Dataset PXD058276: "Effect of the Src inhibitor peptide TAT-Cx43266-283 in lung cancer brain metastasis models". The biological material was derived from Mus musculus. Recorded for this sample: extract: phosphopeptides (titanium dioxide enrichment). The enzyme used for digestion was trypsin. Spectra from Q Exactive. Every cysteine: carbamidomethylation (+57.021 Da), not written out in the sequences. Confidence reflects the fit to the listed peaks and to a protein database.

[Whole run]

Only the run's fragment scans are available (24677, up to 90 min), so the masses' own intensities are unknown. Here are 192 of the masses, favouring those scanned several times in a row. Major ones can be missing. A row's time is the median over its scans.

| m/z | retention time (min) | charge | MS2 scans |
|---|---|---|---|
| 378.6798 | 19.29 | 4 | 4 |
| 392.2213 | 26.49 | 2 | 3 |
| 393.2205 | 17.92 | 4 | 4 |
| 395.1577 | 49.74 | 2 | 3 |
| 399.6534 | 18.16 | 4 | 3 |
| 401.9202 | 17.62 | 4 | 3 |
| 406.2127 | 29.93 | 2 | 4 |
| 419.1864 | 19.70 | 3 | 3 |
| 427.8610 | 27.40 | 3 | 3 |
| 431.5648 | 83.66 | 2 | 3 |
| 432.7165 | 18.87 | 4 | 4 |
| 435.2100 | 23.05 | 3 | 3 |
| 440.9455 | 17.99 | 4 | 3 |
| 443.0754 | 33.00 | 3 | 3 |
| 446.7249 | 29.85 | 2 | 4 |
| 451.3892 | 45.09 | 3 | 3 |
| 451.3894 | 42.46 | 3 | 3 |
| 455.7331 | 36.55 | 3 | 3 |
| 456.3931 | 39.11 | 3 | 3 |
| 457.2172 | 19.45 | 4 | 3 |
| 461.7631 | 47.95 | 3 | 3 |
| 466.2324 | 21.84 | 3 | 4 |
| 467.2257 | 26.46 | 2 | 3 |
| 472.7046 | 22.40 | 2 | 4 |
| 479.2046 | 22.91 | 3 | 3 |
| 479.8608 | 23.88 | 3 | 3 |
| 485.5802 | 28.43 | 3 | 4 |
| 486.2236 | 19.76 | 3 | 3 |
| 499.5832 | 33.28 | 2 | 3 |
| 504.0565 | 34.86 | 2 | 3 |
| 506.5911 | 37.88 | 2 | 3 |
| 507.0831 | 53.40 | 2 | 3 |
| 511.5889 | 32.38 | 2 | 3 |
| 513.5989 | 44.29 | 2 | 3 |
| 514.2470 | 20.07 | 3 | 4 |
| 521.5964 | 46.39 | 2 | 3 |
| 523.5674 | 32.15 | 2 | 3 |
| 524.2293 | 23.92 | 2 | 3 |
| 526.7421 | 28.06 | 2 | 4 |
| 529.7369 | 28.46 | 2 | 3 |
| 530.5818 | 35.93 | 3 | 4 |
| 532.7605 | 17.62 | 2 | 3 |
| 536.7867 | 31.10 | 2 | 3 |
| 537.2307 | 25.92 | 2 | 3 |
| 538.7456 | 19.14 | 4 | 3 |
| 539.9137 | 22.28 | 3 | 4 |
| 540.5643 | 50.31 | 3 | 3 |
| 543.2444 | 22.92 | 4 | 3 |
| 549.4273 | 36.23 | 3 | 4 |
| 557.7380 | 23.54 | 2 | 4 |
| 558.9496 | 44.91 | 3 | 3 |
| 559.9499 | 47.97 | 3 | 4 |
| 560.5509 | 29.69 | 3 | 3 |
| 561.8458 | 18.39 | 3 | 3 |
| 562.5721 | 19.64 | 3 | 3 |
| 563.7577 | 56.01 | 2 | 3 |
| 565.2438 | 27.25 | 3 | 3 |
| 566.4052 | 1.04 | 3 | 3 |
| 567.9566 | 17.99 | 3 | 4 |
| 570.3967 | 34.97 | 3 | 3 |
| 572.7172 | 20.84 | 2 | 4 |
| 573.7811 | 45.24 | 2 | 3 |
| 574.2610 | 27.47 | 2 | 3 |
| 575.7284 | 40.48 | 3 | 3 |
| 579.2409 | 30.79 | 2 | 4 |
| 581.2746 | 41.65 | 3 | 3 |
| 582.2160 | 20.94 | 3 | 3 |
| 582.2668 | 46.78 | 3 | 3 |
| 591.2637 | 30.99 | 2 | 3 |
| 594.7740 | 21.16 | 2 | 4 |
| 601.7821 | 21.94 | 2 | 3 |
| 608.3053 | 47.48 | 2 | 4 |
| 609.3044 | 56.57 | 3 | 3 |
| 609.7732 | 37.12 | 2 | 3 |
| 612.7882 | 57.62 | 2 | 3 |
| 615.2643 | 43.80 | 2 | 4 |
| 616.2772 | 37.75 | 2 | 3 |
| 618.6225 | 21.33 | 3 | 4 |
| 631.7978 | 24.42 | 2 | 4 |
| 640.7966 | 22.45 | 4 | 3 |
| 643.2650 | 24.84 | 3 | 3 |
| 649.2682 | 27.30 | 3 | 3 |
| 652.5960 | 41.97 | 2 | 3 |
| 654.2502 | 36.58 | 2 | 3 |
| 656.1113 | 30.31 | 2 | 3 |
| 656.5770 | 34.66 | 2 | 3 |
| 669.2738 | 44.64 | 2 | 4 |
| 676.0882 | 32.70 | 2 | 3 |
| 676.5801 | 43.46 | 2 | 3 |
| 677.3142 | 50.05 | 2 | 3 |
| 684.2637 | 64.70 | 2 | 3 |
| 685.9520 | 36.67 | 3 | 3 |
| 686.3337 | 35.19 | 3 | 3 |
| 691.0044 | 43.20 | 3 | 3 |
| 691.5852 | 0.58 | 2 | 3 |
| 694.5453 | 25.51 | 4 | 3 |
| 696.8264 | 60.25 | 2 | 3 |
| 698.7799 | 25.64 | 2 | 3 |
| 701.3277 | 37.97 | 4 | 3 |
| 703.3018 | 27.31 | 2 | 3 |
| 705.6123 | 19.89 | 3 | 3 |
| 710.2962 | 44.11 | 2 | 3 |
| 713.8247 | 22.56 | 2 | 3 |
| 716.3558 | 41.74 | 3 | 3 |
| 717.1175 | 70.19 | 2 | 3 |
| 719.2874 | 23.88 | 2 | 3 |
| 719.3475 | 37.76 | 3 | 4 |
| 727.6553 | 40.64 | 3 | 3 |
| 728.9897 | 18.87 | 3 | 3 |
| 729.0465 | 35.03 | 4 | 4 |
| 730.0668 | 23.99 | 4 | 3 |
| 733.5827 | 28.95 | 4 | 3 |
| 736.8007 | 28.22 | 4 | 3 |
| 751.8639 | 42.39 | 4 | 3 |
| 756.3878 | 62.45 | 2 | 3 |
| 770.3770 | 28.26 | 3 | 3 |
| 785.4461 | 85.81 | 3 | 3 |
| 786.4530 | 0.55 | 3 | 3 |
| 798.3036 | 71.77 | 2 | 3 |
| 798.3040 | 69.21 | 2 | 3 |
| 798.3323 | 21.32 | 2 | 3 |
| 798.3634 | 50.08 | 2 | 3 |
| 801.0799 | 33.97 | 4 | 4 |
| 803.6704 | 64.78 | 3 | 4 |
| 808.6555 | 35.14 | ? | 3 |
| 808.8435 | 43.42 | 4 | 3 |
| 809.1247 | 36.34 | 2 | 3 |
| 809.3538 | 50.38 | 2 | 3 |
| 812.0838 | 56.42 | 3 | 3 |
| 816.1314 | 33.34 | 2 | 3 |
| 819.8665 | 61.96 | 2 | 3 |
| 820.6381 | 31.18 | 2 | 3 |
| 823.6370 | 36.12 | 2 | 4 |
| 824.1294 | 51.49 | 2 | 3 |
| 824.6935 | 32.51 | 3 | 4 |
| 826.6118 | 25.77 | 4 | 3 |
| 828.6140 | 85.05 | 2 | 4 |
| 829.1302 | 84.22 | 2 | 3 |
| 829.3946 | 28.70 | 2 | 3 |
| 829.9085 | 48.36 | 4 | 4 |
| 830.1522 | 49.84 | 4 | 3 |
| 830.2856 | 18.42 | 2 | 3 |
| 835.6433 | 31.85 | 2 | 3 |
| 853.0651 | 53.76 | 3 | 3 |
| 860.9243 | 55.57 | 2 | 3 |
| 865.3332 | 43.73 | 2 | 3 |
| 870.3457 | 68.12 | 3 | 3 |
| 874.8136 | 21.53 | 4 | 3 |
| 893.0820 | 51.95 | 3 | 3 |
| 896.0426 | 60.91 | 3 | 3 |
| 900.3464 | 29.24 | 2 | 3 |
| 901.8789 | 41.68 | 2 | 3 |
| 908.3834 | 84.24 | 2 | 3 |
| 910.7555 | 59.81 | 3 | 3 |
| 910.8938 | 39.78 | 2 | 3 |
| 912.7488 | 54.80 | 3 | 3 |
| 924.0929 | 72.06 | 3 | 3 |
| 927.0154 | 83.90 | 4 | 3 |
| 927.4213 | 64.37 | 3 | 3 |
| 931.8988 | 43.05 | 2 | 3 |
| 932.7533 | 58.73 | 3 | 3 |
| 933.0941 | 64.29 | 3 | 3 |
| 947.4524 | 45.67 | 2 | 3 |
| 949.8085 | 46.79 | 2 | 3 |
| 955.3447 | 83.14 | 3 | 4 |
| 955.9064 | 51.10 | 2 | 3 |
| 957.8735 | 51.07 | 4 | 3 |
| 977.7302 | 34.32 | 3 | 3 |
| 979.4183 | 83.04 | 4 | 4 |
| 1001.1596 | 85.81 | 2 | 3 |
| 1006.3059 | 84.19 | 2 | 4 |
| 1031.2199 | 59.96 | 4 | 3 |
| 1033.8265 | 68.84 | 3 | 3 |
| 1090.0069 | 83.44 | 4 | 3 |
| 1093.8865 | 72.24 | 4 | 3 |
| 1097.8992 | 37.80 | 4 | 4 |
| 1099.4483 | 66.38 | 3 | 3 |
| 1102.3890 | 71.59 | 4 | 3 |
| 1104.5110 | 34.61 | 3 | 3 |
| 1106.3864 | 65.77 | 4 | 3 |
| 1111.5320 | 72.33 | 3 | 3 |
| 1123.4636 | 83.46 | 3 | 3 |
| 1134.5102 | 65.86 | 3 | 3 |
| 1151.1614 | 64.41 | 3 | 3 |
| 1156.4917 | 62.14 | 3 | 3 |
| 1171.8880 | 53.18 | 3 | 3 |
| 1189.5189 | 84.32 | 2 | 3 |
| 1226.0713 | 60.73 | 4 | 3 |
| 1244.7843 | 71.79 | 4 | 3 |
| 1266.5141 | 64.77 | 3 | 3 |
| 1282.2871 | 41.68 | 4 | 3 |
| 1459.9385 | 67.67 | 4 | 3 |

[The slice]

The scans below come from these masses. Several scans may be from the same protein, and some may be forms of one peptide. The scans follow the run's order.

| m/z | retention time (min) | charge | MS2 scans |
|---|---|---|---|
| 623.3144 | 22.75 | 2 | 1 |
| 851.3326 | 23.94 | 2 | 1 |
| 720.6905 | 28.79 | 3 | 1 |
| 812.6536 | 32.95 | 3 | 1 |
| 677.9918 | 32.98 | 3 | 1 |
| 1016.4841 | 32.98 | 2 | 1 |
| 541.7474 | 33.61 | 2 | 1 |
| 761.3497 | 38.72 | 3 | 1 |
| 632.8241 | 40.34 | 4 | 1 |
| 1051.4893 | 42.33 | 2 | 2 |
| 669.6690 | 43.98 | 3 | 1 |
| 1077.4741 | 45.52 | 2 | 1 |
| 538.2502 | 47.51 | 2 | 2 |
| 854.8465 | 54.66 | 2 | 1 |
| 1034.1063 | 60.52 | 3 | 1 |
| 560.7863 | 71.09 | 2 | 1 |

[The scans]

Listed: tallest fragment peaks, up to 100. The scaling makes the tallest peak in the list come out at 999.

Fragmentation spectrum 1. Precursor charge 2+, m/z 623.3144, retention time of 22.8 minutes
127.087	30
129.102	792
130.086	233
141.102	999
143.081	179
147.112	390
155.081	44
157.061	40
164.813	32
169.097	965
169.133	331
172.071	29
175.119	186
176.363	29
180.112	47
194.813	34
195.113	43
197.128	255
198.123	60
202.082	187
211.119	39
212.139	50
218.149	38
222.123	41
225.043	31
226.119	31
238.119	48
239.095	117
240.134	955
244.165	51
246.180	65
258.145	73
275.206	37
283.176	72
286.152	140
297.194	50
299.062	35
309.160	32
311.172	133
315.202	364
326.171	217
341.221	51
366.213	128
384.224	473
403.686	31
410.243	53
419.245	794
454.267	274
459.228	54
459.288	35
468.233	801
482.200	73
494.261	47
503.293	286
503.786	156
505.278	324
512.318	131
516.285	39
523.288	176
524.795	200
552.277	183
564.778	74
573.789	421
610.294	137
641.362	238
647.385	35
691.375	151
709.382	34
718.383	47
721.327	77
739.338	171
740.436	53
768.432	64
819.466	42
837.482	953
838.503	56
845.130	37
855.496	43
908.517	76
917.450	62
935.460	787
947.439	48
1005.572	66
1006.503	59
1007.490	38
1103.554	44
Candidates, best first: {"AAPAPVEKS[+79.9663]PAK": "very high"}
Explained peaks: 129.10 [y1-H2O]; 130.09 [y1-NH3]; 141.10 [int. AP-CO]; 143.08 [b2]; 147.11 [y1]; 169.10 [int. AP]; 169.13 [int. PV-CO]; 197.13 [int. PV]; 212.14 [a3]; 218.15 [y2]; 222.12 [b3-H2O]; 240.13 [b3]; 258.15 [int. EK]; 283.18 [a4]; 297.19 [y3-H2O]; 311.17 [b4]; 315.20 [y3]; 326.17 [int. PVE]; 384.22 [y4-H3PO4]; 419.25 [y8-H3PO4++]; 454.27 [int. PVEK]; 459.23 [y8-H2O++]; 468.23 [y8++]; 482.20 [y4]; 494.26 [int. PAPVE]; 503.29 [y10-H3PO4++]; 512.32 [y5-H3PO4]; 552.28 [y10++]; 610.29 [y5]; 641.36 [y6-H3PO4]; 721.33 [y6-H2O]; 739.34 [y6]; 740.44 [y7-H3PO4]; 837.48 [y8-H3PO4]; 908.52 [y9-H3PO4]; 917.45 [y8-H2O]; 935.46 [y8]; 1005.57 [y10-H3PO4]; 1006.50 [y9]; 1103.55 [y10]

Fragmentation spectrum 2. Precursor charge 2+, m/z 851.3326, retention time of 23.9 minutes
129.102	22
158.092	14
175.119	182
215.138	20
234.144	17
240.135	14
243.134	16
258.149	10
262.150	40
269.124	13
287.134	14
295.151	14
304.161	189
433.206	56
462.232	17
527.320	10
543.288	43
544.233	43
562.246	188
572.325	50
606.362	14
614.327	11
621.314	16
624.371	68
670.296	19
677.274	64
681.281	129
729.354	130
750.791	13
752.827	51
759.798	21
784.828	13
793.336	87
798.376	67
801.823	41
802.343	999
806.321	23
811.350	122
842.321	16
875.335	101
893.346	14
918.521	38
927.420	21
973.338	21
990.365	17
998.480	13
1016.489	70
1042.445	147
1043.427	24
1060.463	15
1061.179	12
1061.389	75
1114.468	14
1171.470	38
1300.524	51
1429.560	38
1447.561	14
Candidates, best first: {"LESGRADS[+79.9663]EDEEER": "very high"}
Explained peaks: 158.09 [y1-NH3]; 175.12 [y1]; 215.14 [a2]; 243.13 [b2]; 287.13 [y2-NH3]; 304.16 [y2]; 433.21 [y3]; 543.29 [b5]; 544.23 [y4-H2O]; 562.25 [y4]; 614.33 [b6]; 677.27 [y5]; 681.28 [y12-H3PO4++]; 729.35 [b7]; 798.38 [b8-H3PO4]; 802.34 [precursor-H3PO4++]; 806.32 [y6]; 842.32 [precursor-H2O++]; 875.34 [y7-H3PO4]; 927.42 [b9-H3PO4]; 990.37 [y8-H3PO4]; 1042.45 [b10-H3PO4]; 1300.52 [b12-H3PO4]; 1429.56 [b13-H3PO4]

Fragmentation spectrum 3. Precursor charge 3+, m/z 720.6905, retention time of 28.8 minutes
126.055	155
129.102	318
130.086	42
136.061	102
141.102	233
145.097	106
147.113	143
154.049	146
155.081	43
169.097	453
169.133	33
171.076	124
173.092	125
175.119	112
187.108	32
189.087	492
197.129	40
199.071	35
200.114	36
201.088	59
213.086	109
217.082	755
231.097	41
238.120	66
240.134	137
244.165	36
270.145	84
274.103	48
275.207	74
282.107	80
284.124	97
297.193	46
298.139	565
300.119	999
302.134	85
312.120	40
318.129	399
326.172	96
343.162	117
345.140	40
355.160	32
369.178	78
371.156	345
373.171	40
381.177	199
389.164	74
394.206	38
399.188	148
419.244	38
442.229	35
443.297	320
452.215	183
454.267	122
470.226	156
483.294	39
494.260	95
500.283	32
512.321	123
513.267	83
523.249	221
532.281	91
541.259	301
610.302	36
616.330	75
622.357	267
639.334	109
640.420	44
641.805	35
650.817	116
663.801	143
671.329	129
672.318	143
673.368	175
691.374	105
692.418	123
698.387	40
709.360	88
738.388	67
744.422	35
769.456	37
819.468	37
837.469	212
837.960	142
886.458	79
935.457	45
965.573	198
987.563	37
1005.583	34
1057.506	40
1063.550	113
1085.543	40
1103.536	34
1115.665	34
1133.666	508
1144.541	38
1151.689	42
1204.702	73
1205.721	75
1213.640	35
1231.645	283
Candidates, best first: {"SETAPAETAAPAPVEKS[+79.9663]PAKK": "very high"}
Explained peaks: 129.10 [y1-H2O]; 130.09 [y1-NH3]; 141.10 [int. AP-CO]; 145.10 [int. TA-CO]; 147.11 [y1]; 155.08 [int. TA-H2O]; 169.10 [int. AP]; 169.13 [int. PV-CO]; 173.09 [int. TA]; 189.09 [a2]; 197.13 [int. PV]; 199.07 [b2-H2O]; 201.09 [int. AE]; 213.09 [int. ET-H2O]; 217.08 [b2]; 231.10 [int. ET]; 240.13 [int. APA]; 270.15 [int. TAP]; 275.21 [y2]; 284.12 [int. ETA-H2O]; 297.19 [int. PAK]; 298.14 [int. PAE]; 300.12 [b3-H2O]; 302.13 [int. ETA]; 318.13 [b3]; 326.17 [int. PVE]; 369.18 [int. APAE]; 371.16 [b4-H2O]; 373.17 [int. AETA]; 389.16 [b4]; 399.19 [int. ETAP]; 443.30 [y4]; 454.27 [int. PVEK]; 470.23 [int. PAETA]; 483.29 [y9-H3PO4++]; 494.26 [int. PAPVE]; 512.32 [y5-H3PO4]; 532.28 [y9++]; 541.26 [int. PAETAA]; 610.30 [y5]; 616.33 [y11++]; 622.36 [int. PAPVEK]; 640.42 [y6-H3PO4]; 738.39 [y6]; 769.46 [y7-H3PO4]; 837.47 [y17-H3PO4++]; 886.46 [y17++]; 965.57 [y9-H3PO4]; 1063.55 [y9]; 1133.67 [y11-H3PO4]; 1204.70 [y12-H3PO4]; 1213.64 [y11-H2O]; 1231.65 [y11]

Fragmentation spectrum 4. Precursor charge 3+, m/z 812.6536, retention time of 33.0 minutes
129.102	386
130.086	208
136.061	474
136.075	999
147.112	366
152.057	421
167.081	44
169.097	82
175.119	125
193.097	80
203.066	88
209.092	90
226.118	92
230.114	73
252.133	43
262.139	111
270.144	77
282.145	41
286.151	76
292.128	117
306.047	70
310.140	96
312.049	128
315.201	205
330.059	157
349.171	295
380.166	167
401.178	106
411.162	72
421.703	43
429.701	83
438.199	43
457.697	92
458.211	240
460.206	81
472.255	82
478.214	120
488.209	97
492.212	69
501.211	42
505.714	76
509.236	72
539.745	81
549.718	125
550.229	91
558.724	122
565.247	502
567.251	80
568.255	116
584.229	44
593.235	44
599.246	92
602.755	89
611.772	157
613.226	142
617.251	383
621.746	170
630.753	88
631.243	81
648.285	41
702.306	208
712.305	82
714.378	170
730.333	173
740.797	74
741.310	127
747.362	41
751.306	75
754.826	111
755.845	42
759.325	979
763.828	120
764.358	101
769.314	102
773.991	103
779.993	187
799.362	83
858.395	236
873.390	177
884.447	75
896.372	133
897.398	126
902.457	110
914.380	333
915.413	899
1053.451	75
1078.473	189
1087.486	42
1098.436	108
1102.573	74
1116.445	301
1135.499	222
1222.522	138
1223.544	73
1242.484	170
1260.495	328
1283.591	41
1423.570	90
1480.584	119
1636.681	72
Candidates, best first: {"ERDSELS[+79.9663]DSDSGYGVGHSESDK": "high", "ERDSELSDS[+79.9663]DSGYGVGHSESDK": "very low"}
Localization is not certain.
Explained peaks for the first candidate: 129.10 [y1-H2O]; 130.09 [y1-NH3]; 136.08 [Imm-Y]; 147.11 [y1]; 203.07 [int. DS]; 262.14 [y2]; 286.15 [b2]; 349.17 [y3]; 380.17 [y7++]; 401.18 [b3]; 411.16 [int. GHSE]; 429.70 [y8++]; 457.70 [b8-H3PO4++]; 458.21 [y9++]; 460.21 [y4-H2O]; 478.21 [y4]; 488.21 [b4]; 501.21 [b9-H3PO4++]; 539.75 [y10++]; 558.72 [b10-H3PO4++]; 565.25 [y5]; 568.26 [y11++]; 599.25 [b5-H2O]; 611.77 [y12++]; 617.25 [b5]; 630.75 [b12-H3PO4++]; 702.31 [y6]; 730.33 [b6]; 740.80 [b14-H3PO4++]; 741.31 [y7-H2O]; 759.33 [y7]; 779.99 [precursor-H3PO4+++]; 799.36 [b7-H3PO4]; 858.40 [y8]; 897.40 [y9-H2O]; 914.38 [b8-H3PO4]; 915.41 [y9]; 1078.47 [y10]; 1116.45 [b10-H3PO4]; 1135.50 [y11]; 1222.52 [y12]; 1260.50 [b12-H3PO4]; 1423.57 [b13-H3PO4]; 1480.58 [b14-H3PO4]; 1636.68 [b16-H3PO4]

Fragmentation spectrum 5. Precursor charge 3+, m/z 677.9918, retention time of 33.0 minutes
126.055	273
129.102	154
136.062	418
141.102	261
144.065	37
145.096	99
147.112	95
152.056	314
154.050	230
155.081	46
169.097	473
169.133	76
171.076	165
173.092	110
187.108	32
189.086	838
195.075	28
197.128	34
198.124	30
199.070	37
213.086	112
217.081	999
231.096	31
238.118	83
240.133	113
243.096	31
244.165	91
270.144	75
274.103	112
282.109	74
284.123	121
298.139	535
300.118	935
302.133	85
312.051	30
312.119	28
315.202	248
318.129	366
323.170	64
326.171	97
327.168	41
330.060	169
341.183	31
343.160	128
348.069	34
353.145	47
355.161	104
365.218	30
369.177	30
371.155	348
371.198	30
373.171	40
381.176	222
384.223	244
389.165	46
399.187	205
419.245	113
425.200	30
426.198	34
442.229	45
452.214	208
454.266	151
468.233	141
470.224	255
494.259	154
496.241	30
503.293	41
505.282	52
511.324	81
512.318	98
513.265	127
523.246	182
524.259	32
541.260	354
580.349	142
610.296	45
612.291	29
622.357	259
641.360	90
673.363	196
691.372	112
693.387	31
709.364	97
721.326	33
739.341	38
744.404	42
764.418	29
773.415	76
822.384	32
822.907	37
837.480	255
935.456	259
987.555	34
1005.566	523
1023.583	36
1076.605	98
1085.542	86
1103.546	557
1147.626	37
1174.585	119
Relative to scan 3, this peptide measures about 128.10 Da lighter. Shared peaks include that scan's b2, b3, b4 and y1. Shifted by that mass, divided by the ion's charge: scan 3's y4 to 315.20 (y3 here), y6 to 610.30 (y5 here), y9 to 935.46 (y8 here), y9++ to 468.23 (y8++ here), y11 to 1103.55 (y10 here).
Candidates, best first: {"SETAPAETAAPAPVEKS[+79.9663]PAK": "very high"}
Explained peaks: 129.10 [y1-H2O]; 141.10 [int. AP-CO]; 145.10 [int. TA-CO]; 147.11 [y1]; 155.08 [int. TA-H2O]; 169.10 [int. AP]; 169.13 [int. PV-CO]; 173.09 [int. TA]; 189.09 [a2]; 197.13 [int. PV]; 199.07 [b2-H2O]; 213.09 [int. ET-H2O]; 217.08 [b2]; 231.10 [int. ET]; 240.13 [int. APA]; 270.14 [int. TAP]; 284.12 [int. ETA-H2O]; 298.14 [int. PAE]; 300.12 [b3-H2O]; 302.13 [int. ETA]; 315.20 [y3]; 318.13 [b3]; 326.17 [int. PVE]; 341.18 [int. TAPA]; 365.22 [int. PAPV]; 369.18 [int. APAE]; 371.16 [b4-H2O]; 373.17 [int. AETA]; 384.22 [y4-H3PO4]; 389.17 [b4]; 399.19 [int. ETAP]; 419.25 [y8-H3PO4++]; 454.27 [int. PVEK]; 468.23 [y8++]; 470.22 [int. PAETA]; 494.26 [int. PAPVE]; 503.29 [y10-H3PO4++]; 512.32 [y5-H3PO4]; 541.26 [int. PAETAA]; 610.30 [y5]; 622.36 [int. PAPVEK]; 641.36 [y6-H3PO4]; 721.33 [y6-H2O]; 739.34 [y6]; 773.42 [y16-H3PO4++]; 837.48 [y8-H3PO4]; 935.46 [y8]; 1005.57 [y10-H3PO4]; 1076.61 [y11-H3PO4]; 1085.54 [y10-H2O]; 1103.55 [y10]; 1174.59 [y11]

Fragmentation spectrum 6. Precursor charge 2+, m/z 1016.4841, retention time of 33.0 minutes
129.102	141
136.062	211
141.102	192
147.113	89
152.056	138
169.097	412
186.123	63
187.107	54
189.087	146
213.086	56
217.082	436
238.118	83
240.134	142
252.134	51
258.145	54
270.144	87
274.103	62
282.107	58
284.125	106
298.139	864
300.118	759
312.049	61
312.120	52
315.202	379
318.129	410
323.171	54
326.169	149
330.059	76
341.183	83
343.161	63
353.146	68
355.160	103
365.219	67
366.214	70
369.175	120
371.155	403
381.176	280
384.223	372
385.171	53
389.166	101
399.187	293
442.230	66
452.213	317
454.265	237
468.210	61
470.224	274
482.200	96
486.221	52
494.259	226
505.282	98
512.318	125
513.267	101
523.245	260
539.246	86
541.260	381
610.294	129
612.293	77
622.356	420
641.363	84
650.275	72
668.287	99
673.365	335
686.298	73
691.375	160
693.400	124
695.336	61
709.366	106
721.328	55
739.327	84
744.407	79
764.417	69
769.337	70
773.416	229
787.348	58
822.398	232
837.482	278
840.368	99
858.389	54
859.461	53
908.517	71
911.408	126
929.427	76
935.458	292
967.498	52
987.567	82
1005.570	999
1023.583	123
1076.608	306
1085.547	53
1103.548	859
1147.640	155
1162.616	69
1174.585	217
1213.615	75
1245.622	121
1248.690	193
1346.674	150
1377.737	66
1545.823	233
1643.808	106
The same neutral mass as scan 5, at another charge and at about the same time. The peaks in common include scan 5's b3, b4, y1, y3, y5, y8, y10 and y11.
Candidates, best first: {"SETAPAETAAPAPVEKS[+79.9663]PAK": "very high"}
Explained peaks: 129.10 [y1-H2O]; 141.10 [int. AP-CO]; 147.11 [y1]; 169.10 [int. AP]; 189.09 [a2]; 217.08 [b2]; 240.13 [int. APA]; 252.13 [int. TAP-H2O]; 258.15 [int. EK]; 270.14 [int. TAP]; 298.14 [int. PAE]; 300.12 [b3-H2O]; 315.20 [y3]; 318.13 [b3]; 326.17 [int. PVE]; 341.18 [int. TAPA]; 365.22 [int. PAPV]; 369.18 [int. APAE]; 371.16 [b4-H2O]; 384.22 [y4-H3PO4]; 389.17 [b4]; 399.19 [int. ETAP]; 454.27 [int. PVEK]; 468.21 [b5-H2O]; 470.22 [int. PAETA]; 482.20 [y4]; 486.22 [b5]; 494.26 [int. PAPVE]; 512.32 [y5-H3PO4]; 539.25 [b6-H2O]; 541.26 [int. PAETAA]; 610.29 [y5]; 622.36 [int. PAPVEK]; 641.36 [y6-H3PO4]; 668.29 [b7-H2O]; 686.30 [b7]; 721.33 [y6-H2O]; 769.34 [b8-H2O]; 773.42 [y16-H3PO4++]; 787.35 [b8]; 822.40 [y16++]; 837.48 [y8-H3PO4]; 840.37 [b9-H2O]; 858.39 [b9]; 859.46 [y18-H3PO4++]; 908.52 [y9-H3PO4]; 911.41 [b10-H2O]; 929.43 [b10]; 935.46 [y8]; 967.50 [precursor-H3PO4++]; 1005.57 [y10-H3PO4]; 1076.61 [y11-H3PO4]; 1085.55 [y10-H2O]; 1103.55 [y10]; 1147.64 [y12-H3PO4]; 1174.59 [y11]; 1245.62 [y12]; 1248.69 [y13-H3PO4]; 1346.67 [y13]; 1377.74 [y14-H3PO4]; 1545.82 [y16-H3PO4]; 1643.81 [y16]

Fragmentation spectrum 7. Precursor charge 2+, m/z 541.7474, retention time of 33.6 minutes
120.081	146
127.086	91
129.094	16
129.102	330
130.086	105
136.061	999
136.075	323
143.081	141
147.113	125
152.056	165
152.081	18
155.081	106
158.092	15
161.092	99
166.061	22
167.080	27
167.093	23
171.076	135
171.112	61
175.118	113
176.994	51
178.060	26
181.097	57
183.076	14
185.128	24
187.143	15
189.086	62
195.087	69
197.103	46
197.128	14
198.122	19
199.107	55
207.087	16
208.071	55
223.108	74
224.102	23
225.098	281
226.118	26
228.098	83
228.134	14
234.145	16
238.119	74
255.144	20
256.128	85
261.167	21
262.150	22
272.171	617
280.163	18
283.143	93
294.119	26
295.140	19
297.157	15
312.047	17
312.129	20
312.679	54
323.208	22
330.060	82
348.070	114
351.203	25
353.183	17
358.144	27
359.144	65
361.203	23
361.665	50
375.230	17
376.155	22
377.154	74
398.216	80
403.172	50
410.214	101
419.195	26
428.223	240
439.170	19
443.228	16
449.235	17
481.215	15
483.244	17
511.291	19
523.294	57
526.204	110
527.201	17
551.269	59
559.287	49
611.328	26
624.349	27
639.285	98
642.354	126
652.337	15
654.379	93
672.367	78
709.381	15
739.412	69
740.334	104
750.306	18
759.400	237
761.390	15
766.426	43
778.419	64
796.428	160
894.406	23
Candidates, best first: {"STGPTLSS[+79.9663]PR": "very high"}
Explained peaks: 158.09 [y1-NH3]; 161.09 [a2]; 171.08 [b2-H2O]; 175.12 [y1]; 189.09 [b2]; 228.10 [b3-H2O]; 238.12 [int. TGP-H2O]; 255.14 [y2-NH3]; 256.13 [int. TGP]; 272.17 [y2]; 361.67 [y6-H2O++]; 419.20 [y7++]; 428.22 [y4-H3PO4]; 439.17 [y3]; 526.20 [y4]; 639.29 [y5]; 642.35 [y6-H3PO4]; 739.41 [y7-H3PO4]; 740.33 [y6]; 796.43 [y8-H3PO4]; 894.41 [y8]

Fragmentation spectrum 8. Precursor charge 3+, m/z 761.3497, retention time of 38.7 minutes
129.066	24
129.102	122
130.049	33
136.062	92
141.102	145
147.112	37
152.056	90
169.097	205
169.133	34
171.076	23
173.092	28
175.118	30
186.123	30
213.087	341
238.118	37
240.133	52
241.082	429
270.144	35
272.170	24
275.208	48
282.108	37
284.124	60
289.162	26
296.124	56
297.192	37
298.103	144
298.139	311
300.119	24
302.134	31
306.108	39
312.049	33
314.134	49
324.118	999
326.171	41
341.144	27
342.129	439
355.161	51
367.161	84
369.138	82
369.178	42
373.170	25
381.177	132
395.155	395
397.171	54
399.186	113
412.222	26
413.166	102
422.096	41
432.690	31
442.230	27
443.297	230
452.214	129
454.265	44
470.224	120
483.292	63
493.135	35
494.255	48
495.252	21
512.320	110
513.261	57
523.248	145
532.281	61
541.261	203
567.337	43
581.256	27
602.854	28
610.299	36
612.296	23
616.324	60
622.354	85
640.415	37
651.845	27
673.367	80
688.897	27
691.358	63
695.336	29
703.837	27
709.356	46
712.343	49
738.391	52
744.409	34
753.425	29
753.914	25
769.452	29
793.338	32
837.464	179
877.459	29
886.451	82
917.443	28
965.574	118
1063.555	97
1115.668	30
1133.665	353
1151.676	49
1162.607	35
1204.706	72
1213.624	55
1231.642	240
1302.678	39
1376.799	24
Compared with scan 3, this peptide measures about 121.98 Da heavier. The peaks in common include that scan's y4, y5, y6, y9, y9++, y11, y11++ and y17++.
Candidates, best first: {"[+42.0106]-S[+79.9663]ETAPAETAAPAPVEKS[+79.9663]PAKK": "high", "[+42.0106]-SET[+79.9663]APAETAAPAPVEKS[+79.9663]PAKK": "very low"}
Localization is not certain.
Explained peaks for the first candidate: 129.10 [y1-H2O]; 147.11 [y1]; 240.13 [int. APA]; 241.08 [b2-H3PO4]; 270.14 [int. TAP]; 275.21 [y2]; 284.12 [int. ETA-H2O]; 297.19 [int. PAK]; 298.14 [int. PAE]; 302.13 [int. ETA]; 326.17 [int. PVE]; 342.13 [b3-H3PO4]; 369.18 [int. APAE]; 373.17 [int. AETA]; 399.19 [int. ETAP]; 413.17 [b4-H3PO4]; 422.10 [b3-H2O]; 443.30 [y4]; 454.27 [int. PVEK]; 470.22 [int. PAETA]; 483.29 [y9-H3PO4++]; 493.14 [b4-H2O]; 512.32 [y5-H3PO4]; 532.28 [y9++]; 541.26 [int. PAETAA]; 567.34 [y11-H3PO4++]; 581.26 [b6-H3PO4]; 602.85 [y12-H3PO4++]; 610.30 [y5]; 616.32 [y11++]; 622.35 [int. PAPVEK]; 640.42 [y6-H3PO4]; 651.85 [y12++]; 688.90 [y14-H3PO4++]; 738.39 [y6]; 753.43 [y15-H3PO4++]; 769.45 [y7-H3PO4]; 837.46 [y17-H3PO4++]; 886.45 [y17++]; 965.57 [y9-H3PO4]; 1063.56 [y9]; 1133.67 [y11-H3PO4]; 1204.71 [y12-H3PO4]; 1213.62 [y11-H2O]; 1231.64 [y11]; 1302.68 [y12]; 1376.80 [y14-H3PO4]

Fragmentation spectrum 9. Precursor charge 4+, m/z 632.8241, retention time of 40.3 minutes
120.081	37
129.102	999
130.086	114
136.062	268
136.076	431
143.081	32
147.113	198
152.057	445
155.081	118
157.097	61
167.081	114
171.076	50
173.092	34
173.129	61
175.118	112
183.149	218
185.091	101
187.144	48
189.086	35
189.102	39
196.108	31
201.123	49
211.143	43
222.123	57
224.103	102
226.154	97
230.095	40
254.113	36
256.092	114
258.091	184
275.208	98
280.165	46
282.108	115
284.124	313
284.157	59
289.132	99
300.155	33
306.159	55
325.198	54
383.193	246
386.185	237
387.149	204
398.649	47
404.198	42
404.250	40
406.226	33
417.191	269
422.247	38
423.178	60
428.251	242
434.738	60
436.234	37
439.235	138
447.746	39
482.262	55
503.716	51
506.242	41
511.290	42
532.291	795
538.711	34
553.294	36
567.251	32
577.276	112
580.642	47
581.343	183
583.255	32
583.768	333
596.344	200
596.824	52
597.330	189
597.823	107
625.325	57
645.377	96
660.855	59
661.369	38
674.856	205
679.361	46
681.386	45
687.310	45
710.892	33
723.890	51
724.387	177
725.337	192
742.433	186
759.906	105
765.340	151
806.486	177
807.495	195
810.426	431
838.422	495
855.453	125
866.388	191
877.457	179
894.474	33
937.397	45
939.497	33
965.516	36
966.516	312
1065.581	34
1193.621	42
Candidates, best first: {"MERPGPGIKPGEVVATS[+79.9663]PLPCKK": "high"}
Explained peaks: 129.10 [y1-H2O]; 130.09 [y1-NH3]; 147.11 [y1]; 275.21 [y2]; 284.12 [int. PGE]; 383.19 [int. PGEV]; 386.19 [int. PCK]; 406.23 [y7-H3PO4++]; 417.19 [b3]; 482.26 [int. PGEVV]; 532.29 [y4]; 553.29 [int. PGEVVA]; 625.33 [b12++]; 645.38 [y5]; 674.86 [b13++]; 724.39 [b14++]; 725.34 [b7]; 742.43 [y6]; 759.91 [b15++]; 810.43 [b16++]; 838.42 [b8]; 966.52 [b9]

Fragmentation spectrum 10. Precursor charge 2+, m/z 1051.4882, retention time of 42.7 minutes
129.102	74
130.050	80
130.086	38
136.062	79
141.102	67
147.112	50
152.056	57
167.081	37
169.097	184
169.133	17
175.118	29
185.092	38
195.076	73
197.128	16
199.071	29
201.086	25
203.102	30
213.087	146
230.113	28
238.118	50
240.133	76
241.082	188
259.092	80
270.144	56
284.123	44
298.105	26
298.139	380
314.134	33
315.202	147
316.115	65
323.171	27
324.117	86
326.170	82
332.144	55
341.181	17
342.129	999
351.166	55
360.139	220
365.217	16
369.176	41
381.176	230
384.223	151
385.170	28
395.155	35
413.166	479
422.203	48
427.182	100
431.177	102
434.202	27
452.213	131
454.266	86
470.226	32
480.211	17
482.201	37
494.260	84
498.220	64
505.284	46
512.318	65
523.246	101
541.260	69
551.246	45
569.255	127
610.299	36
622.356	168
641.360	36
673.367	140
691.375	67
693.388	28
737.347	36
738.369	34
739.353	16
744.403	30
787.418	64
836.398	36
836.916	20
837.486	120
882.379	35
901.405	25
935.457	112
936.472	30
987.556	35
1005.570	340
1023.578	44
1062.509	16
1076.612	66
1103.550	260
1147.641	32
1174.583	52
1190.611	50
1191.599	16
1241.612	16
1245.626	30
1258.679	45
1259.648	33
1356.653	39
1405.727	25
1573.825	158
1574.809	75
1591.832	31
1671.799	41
Candidates, best first: unknown

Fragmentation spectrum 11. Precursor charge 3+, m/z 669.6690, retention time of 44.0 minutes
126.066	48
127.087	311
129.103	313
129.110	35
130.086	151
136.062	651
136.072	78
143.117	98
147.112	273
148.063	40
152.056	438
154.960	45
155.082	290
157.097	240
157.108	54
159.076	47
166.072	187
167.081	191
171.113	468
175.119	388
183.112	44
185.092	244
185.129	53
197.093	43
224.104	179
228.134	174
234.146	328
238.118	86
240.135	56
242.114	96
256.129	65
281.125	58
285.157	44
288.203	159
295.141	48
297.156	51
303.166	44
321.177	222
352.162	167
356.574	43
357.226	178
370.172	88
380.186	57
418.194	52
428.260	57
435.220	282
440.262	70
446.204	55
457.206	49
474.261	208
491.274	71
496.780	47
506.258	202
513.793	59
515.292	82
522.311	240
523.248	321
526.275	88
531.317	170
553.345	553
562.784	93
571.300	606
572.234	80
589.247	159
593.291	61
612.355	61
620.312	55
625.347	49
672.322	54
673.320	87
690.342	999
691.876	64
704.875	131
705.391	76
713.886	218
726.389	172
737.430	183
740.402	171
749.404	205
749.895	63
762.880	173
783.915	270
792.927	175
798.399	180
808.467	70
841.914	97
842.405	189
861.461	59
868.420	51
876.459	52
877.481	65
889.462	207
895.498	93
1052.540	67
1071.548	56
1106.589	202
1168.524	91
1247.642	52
Candidates, best first: {"LGGPSASLRPLTS[+79.9663]PSANSSK": "high"}
Explained peaks: 129.10 [y1-H2O]; 130.09 [y1-NH3]; 143.12 [a2]; 147.11 [y1]; 171.11 [b2]; 224.10 [int. GPS-H2O]; 228.13 [b3]; 234.15 [y2]; 238.12 [int. PSA-H2O]; 242.11 [int. GPS]; 256.13 [int. PSA]; 303.17 [y3-H2O]; 321.18 [y3]; 357.23 [int. SLR]; 370.17 [int. PSAN]; 380.19 [y8-H3PO4++]; 418.19 [y4-NH3]; 428.26 [int. ASLR]; 435.22 [y4]; 457.21 [int. PSANS]; 506.26 [y5]; 593.29 [y6]; 673.32 [y7-NH3]; 690.34 [y7]; 713.89 [y14-H3PO4++]; 749.40 [y15-H3PO4++]; 762.88 [y14++]; 792.93 [y16-H3PO4++]; 798.40 [y15++]; 841.91 [y16++]; 1168.52 [y11]

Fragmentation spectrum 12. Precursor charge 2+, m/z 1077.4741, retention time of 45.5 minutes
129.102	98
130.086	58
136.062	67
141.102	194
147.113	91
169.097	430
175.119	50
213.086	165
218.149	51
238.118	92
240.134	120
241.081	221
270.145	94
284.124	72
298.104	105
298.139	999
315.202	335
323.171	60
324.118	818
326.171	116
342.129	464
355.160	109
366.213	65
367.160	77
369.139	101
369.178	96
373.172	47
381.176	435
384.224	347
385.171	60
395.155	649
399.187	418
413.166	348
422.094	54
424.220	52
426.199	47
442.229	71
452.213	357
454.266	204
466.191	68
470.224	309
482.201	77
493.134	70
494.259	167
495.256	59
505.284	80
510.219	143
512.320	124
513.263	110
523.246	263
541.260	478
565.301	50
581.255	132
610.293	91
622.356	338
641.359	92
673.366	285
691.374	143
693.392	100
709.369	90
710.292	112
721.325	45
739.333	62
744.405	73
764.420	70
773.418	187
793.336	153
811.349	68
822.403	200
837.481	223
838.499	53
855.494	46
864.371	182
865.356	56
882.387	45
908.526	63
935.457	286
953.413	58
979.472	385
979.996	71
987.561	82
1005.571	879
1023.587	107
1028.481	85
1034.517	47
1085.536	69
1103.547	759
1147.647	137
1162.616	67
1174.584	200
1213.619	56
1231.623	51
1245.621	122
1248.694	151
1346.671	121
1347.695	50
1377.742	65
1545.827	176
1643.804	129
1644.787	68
Against scan 6, this peptide measures about 121.98 Da heavier. Recurring here: that scan's y5, y8, y10, y11, y12, y13, y16 and y16++.
Candidates, best first: {"[+42.0106]-S[+79.9663]ETAPAETAAPAPVEKS[+79.9663]PAK": "high"}
Explained peaks: 129.10 [y1-H2O]; 130.09 [y1-NH3]; 147.11 [y1]; 218.15 [y2]; 240.13 [int. APA]; 241.08 [b2-H3PO4]; 270.15 [int. TAP]; 298.14 [int. PAE]; 315.20 [y3]; 326.17 [int. PVE]; 342.13 [b3-H3PO4]; 369.18 [int. APAE]; 373.17 [int. AETA]; 384.22 [y4-H3PO4]; 399.19 [int. ETAP]; 413.17 [b4-H3PO4]; 422.09 [b3-H2O]; 454.27 [int. PVEK]; 470.22 [int. PAETA]; 482.20 [y4]; 493.13 [b4-H2O]; 494.26 [int. PAPVE]; 510.22 [b5-H3PO4]; 512.32 [y5-H3PO4]; 541.26 [int. PAETAA]; 581.26 [b6-H3PO4]; 610.29 [y5]; 622.36 [int. PAPVEK]; 641.36 [y6-H3PO4]; 710.29 [b7-H3PO4]; 721.33 [y6-H2O]; 739.33 [y6]; 773.42 [y16-H3PO4++]; 811.35 [b8-H3PO4]; 822.40 [y16++]; 837.48 [y8-H3PO4]; 882.39 [b9-H3PO4]; 908.53 [y9-H3PO4]; 935.46 [y8]; 953.41 [b10-H3PO4]; 1005.57 [y10-H3PO4]; 1028.48 [precursor-H3PO4++]; 1085.54 [y10-H2O]; 1103.55 [y10]; 1147.65 [y12-H3PO4]; 1174.58 [y11]; 1245.62 [y12]; 1248.69 [y13-H3PO4]; 1346.67 [y13]; 1377.74 [y14-H3PO4]; 1545.83 [y16-H3PO4]; 1643.80 [y16]

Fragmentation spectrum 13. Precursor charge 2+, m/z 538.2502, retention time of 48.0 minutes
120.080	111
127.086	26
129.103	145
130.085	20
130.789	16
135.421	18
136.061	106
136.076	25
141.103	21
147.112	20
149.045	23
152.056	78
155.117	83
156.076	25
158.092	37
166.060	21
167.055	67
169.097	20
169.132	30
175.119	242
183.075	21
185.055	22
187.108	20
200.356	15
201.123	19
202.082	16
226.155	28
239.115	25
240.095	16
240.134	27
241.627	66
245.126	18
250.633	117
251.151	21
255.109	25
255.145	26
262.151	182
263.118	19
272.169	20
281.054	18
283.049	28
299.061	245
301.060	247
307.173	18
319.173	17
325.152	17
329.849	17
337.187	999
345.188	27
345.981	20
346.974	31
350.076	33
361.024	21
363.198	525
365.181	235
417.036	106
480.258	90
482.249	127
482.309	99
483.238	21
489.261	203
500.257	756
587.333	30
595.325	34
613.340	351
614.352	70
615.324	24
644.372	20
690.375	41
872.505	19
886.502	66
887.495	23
Candidates, best first: {"[-17.0265]-QAS[+79.9663]LLHTSR": "very high"}
Explained peaks: 158.09 [y1-NH3]; 175.12 [y1]; 183.08 [b2]; 239.12 [int. HT]; 241.63 [y4-H2O++]; 245.13 [y2-NH3]; 250.63 [y4++]; 251.15 [int. LH]; 262.15 [y2]; 307.17 [y5++]; 345.19 [y3-H2O]; 350.08 [b3]; 363.20 [y3]; 365.18 [b4-H3PO4]; 482.25 [y4-H2O]; 489.26 [precursor-H3PO4++]; 500.26 [y4]; 595.33 [y5-H2O]; 613.34 [y5]; 615.32 [b6-H3PO4]

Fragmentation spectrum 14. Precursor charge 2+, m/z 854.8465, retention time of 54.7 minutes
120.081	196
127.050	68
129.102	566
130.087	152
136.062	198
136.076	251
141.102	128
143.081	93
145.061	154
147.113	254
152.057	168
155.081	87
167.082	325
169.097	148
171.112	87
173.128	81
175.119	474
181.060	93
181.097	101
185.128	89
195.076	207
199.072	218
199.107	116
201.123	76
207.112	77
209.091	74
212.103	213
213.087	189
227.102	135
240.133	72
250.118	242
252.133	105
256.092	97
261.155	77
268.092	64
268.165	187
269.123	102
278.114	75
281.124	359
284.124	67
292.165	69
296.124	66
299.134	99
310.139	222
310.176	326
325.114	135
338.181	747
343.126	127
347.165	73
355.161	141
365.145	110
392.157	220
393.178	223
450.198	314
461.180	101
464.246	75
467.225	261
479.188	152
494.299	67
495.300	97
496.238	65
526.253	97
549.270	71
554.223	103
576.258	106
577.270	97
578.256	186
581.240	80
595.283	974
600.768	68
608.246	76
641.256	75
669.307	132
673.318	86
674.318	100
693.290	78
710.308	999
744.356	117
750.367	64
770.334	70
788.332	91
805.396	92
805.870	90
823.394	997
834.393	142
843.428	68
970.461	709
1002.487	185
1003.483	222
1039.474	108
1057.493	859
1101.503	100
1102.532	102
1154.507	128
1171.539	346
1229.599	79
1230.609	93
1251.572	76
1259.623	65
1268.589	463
Candidates, best first: {"GSES[+79.9663]PNSFLDQEYR": "very high"}
Explained peaks: 120.08 [Imm-F]; 127.05 [b2-H2O]; 136.08 [Imm-Y]; 145.06 [b2]; 175.12 [y1]; 212.10 [int. PN]; 256.09 [b3-H2O]; 281.12 [int. PNS-H2O]; 299.13 [int. PNS]; 338.18 [y2]; 343.13 [b4-H3PO4]; 450.20 [y3-NH3]; 467.23 [y3]; 554.22 [b6-H3PO4]; 577.27 [y4-H2O]; 578.26 [y4-NH3]; 595.28 [y4]; 641.26 [b7-H3PO4]; 669.31 [y11-H3PO4++]; 674.32 [int. PNSFLD]; 693.29 [y5-NH3]; 710.31 [y5]; 823.39 [y6]; 970.46 [y7]; 1039.47 [y8-H2O]; 1057.49 [y8]; 1154.51 [y9-NH3]; 1171.54 [y9]; 1251.57 [y10-NH3]; 1268.59 [y10]

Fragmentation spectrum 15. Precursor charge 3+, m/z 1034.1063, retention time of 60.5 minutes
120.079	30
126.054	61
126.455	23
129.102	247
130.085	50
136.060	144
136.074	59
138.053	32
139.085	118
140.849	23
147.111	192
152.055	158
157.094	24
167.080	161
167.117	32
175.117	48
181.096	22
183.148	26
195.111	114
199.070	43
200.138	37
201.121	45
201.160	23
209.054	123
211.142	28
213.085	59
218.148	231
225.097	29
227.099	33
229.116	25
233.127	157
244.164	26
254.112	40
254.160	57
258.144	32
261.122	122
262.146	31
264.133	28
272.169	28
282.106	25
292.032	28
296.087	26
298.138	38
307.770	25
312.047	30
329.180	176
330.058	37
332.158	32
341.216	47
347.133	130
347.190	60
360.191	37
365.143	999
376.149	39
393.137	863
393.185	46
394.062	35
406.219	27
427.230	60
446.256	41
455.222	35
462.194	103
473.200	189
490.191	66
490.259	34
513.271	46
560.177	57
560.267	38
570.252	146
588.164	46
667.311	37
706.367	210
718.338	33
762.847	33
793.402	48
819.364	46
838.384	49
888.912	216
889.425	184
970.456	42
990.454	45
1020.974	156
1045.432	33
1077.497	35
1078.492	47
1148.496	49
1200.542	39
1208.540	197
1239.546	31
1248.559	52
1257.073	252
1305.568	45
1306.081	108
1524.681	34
Candidates, best first: {"[-17.0265]-QDS[+79.9663]PPPPYDTYPRPPSMSCASPYVEAK": "very high"}
Explained peaks: 129.10 [y1-H2O]; 130.09 [y1-NH3]; 136.07 [Imm-Y]; 147.11 [y1]; 199.07 [a2]; 200.14 [y2-H2O]; 201.12 [y2-NH3]; 209.05 [b2-H2O]; 218.15 [y2]; 296.09 [b3-H3PO4]; 329.18 [y3-H2O]; 347.19 [y3]; 360.19 [int. PYV]; 376.15 [int. PYD]; 393.14 [b4-H3PO4]; 394.06 [b3]; 446.26 [y4]; 455.22 [int. PPPY]; 473.20 [int. PPYD]; 490.19 [b5-H3PO4]; 560.27 [int. PYVEA]; 570.25 [int. PPPYD]; 588.16 [b5]; 706.37 [y6]; 793.40 [y7]; 888.91 [y16++]; 970.46 [y17++]; 1020.97 [y18++]; 1078.49 [y19++]; 1208.54 [y21++]; 1248.56 [y22-NH3++]; 1257.07 [y22++]

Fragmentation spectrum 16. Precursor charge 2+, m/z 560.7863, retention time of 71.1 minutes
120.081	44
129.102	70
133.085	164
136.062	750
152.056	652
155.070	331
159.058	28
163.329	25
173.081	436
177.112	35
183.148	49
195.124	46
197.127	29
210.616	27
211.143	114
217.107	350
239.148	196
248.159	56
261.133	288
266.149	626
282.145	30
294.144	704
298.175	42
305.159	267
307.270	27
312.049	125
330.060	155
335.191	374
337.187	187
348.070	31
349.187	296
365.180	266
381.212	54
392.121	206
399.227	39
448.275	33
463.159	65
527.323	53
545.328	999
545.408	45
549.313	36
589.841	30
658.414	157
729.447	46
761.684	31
Candidates, best first: {"[-17.0265]-QS[+79.9663]LALPLSTK": "very high"}
Explained peaks: 129.10 [y1-H2O]; 248.16 [y2]; 294.14 [b3-H3PO4]; 298.18 [int. PLS]; 335.19 [y3]; 365.18 [b4-H3PO4]; 392.12 [b3]; 448.28 [y4]; 463.16 [b4]; 527.32 [y5-H2O]; 545.33 [y5]; 658.41 [y6]; 729.45 [y7]

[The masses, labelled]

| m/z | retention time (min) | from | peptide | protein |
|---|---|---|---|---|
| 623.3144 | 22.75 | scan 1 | AAPAPVEKS[+79.9663]PAK | H1-5 |
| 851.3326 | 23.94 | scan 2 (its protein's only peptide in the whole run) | LESGRADS[+79.9663]EDEEER | Pcgf6 (rests on one peptide) |
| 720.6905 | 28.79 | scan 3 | SETAPAETAAPAPVEKS[+79.9663]PAKK | H1-5 |
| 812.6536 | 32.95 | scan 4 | ERDSELS[+79.9663]DSDSGYGVGHSESDK (site uncertain) | Uhrf1 |
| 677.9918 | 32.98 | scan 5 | SETAPAETAAPAPVEKS[+79.9663]PAK | H1-5 |
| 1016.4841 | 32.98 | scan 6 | SETAPAETAAPAPVEKS[+79.9663]PAK | H1-5 |
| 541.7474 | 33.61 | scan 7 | STGPTLSS[+79.9663]PR | Uhrf1 |
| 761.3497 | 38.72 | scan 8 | [+42.0106]-S[+79.9663]ETAPAETAAPAPVEKS[+79.9663]PAKK (site uncertain) | H1-5 |
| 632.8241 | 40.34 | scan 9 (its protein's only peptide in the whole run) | MERPGPGIKPGEVVATS[+79.9663]PLPCKK | Isyna1 (rests on one peptide) |
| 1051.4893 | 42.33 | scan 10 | no label | - |
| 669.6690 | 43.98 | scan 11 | LGGPSASLRPLTS[+79.9663]PSANSSK | Aspscr1 |
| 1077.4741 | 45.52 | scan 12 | [+42.0106]-S[+79.9663]ETAPAETAAPAPVEKS[+79.9663]PAK | H1-5 |
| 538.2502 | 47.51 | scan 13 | [-17.0265]-QAS[+79.9663]LLHTSR | Mast2 |
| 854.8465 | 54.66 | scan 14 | GSES[+79.9663]PNSFLDQEYR | Cnksr2 |
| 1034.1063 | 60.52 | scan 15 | [-17.0265]-QDS[+79.9663]PPPPYDTYPRPPSMSCASPYVEAK | Cnksr2 |
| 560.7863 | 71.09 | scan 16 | [-17.0265]-QS[+79.9663]LALPLSTK | Uhrf1 |

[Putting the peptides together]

- Scans 1, 3, 5, 6, 8 and 12: 3 peptides of Histone H1.5 (H1-5, P43276). These scans cover residues 2-22 of its 223 residues.
- Scans 4, 7 and 16: 3 peptides of E3 ubiquitin-protein ligase UHRF1 (Uhrf1, Q8VDF2). These scans cover residues 75-106 and 649-658 of its 782 residues.
- Scans 14 and 15: 2 peptides of Connector enhancer of kinase suppressor of ras 2 (Cnksr2, Q80YA9). These scans cover residues 387-400 and 700-726 of its 1032 residues.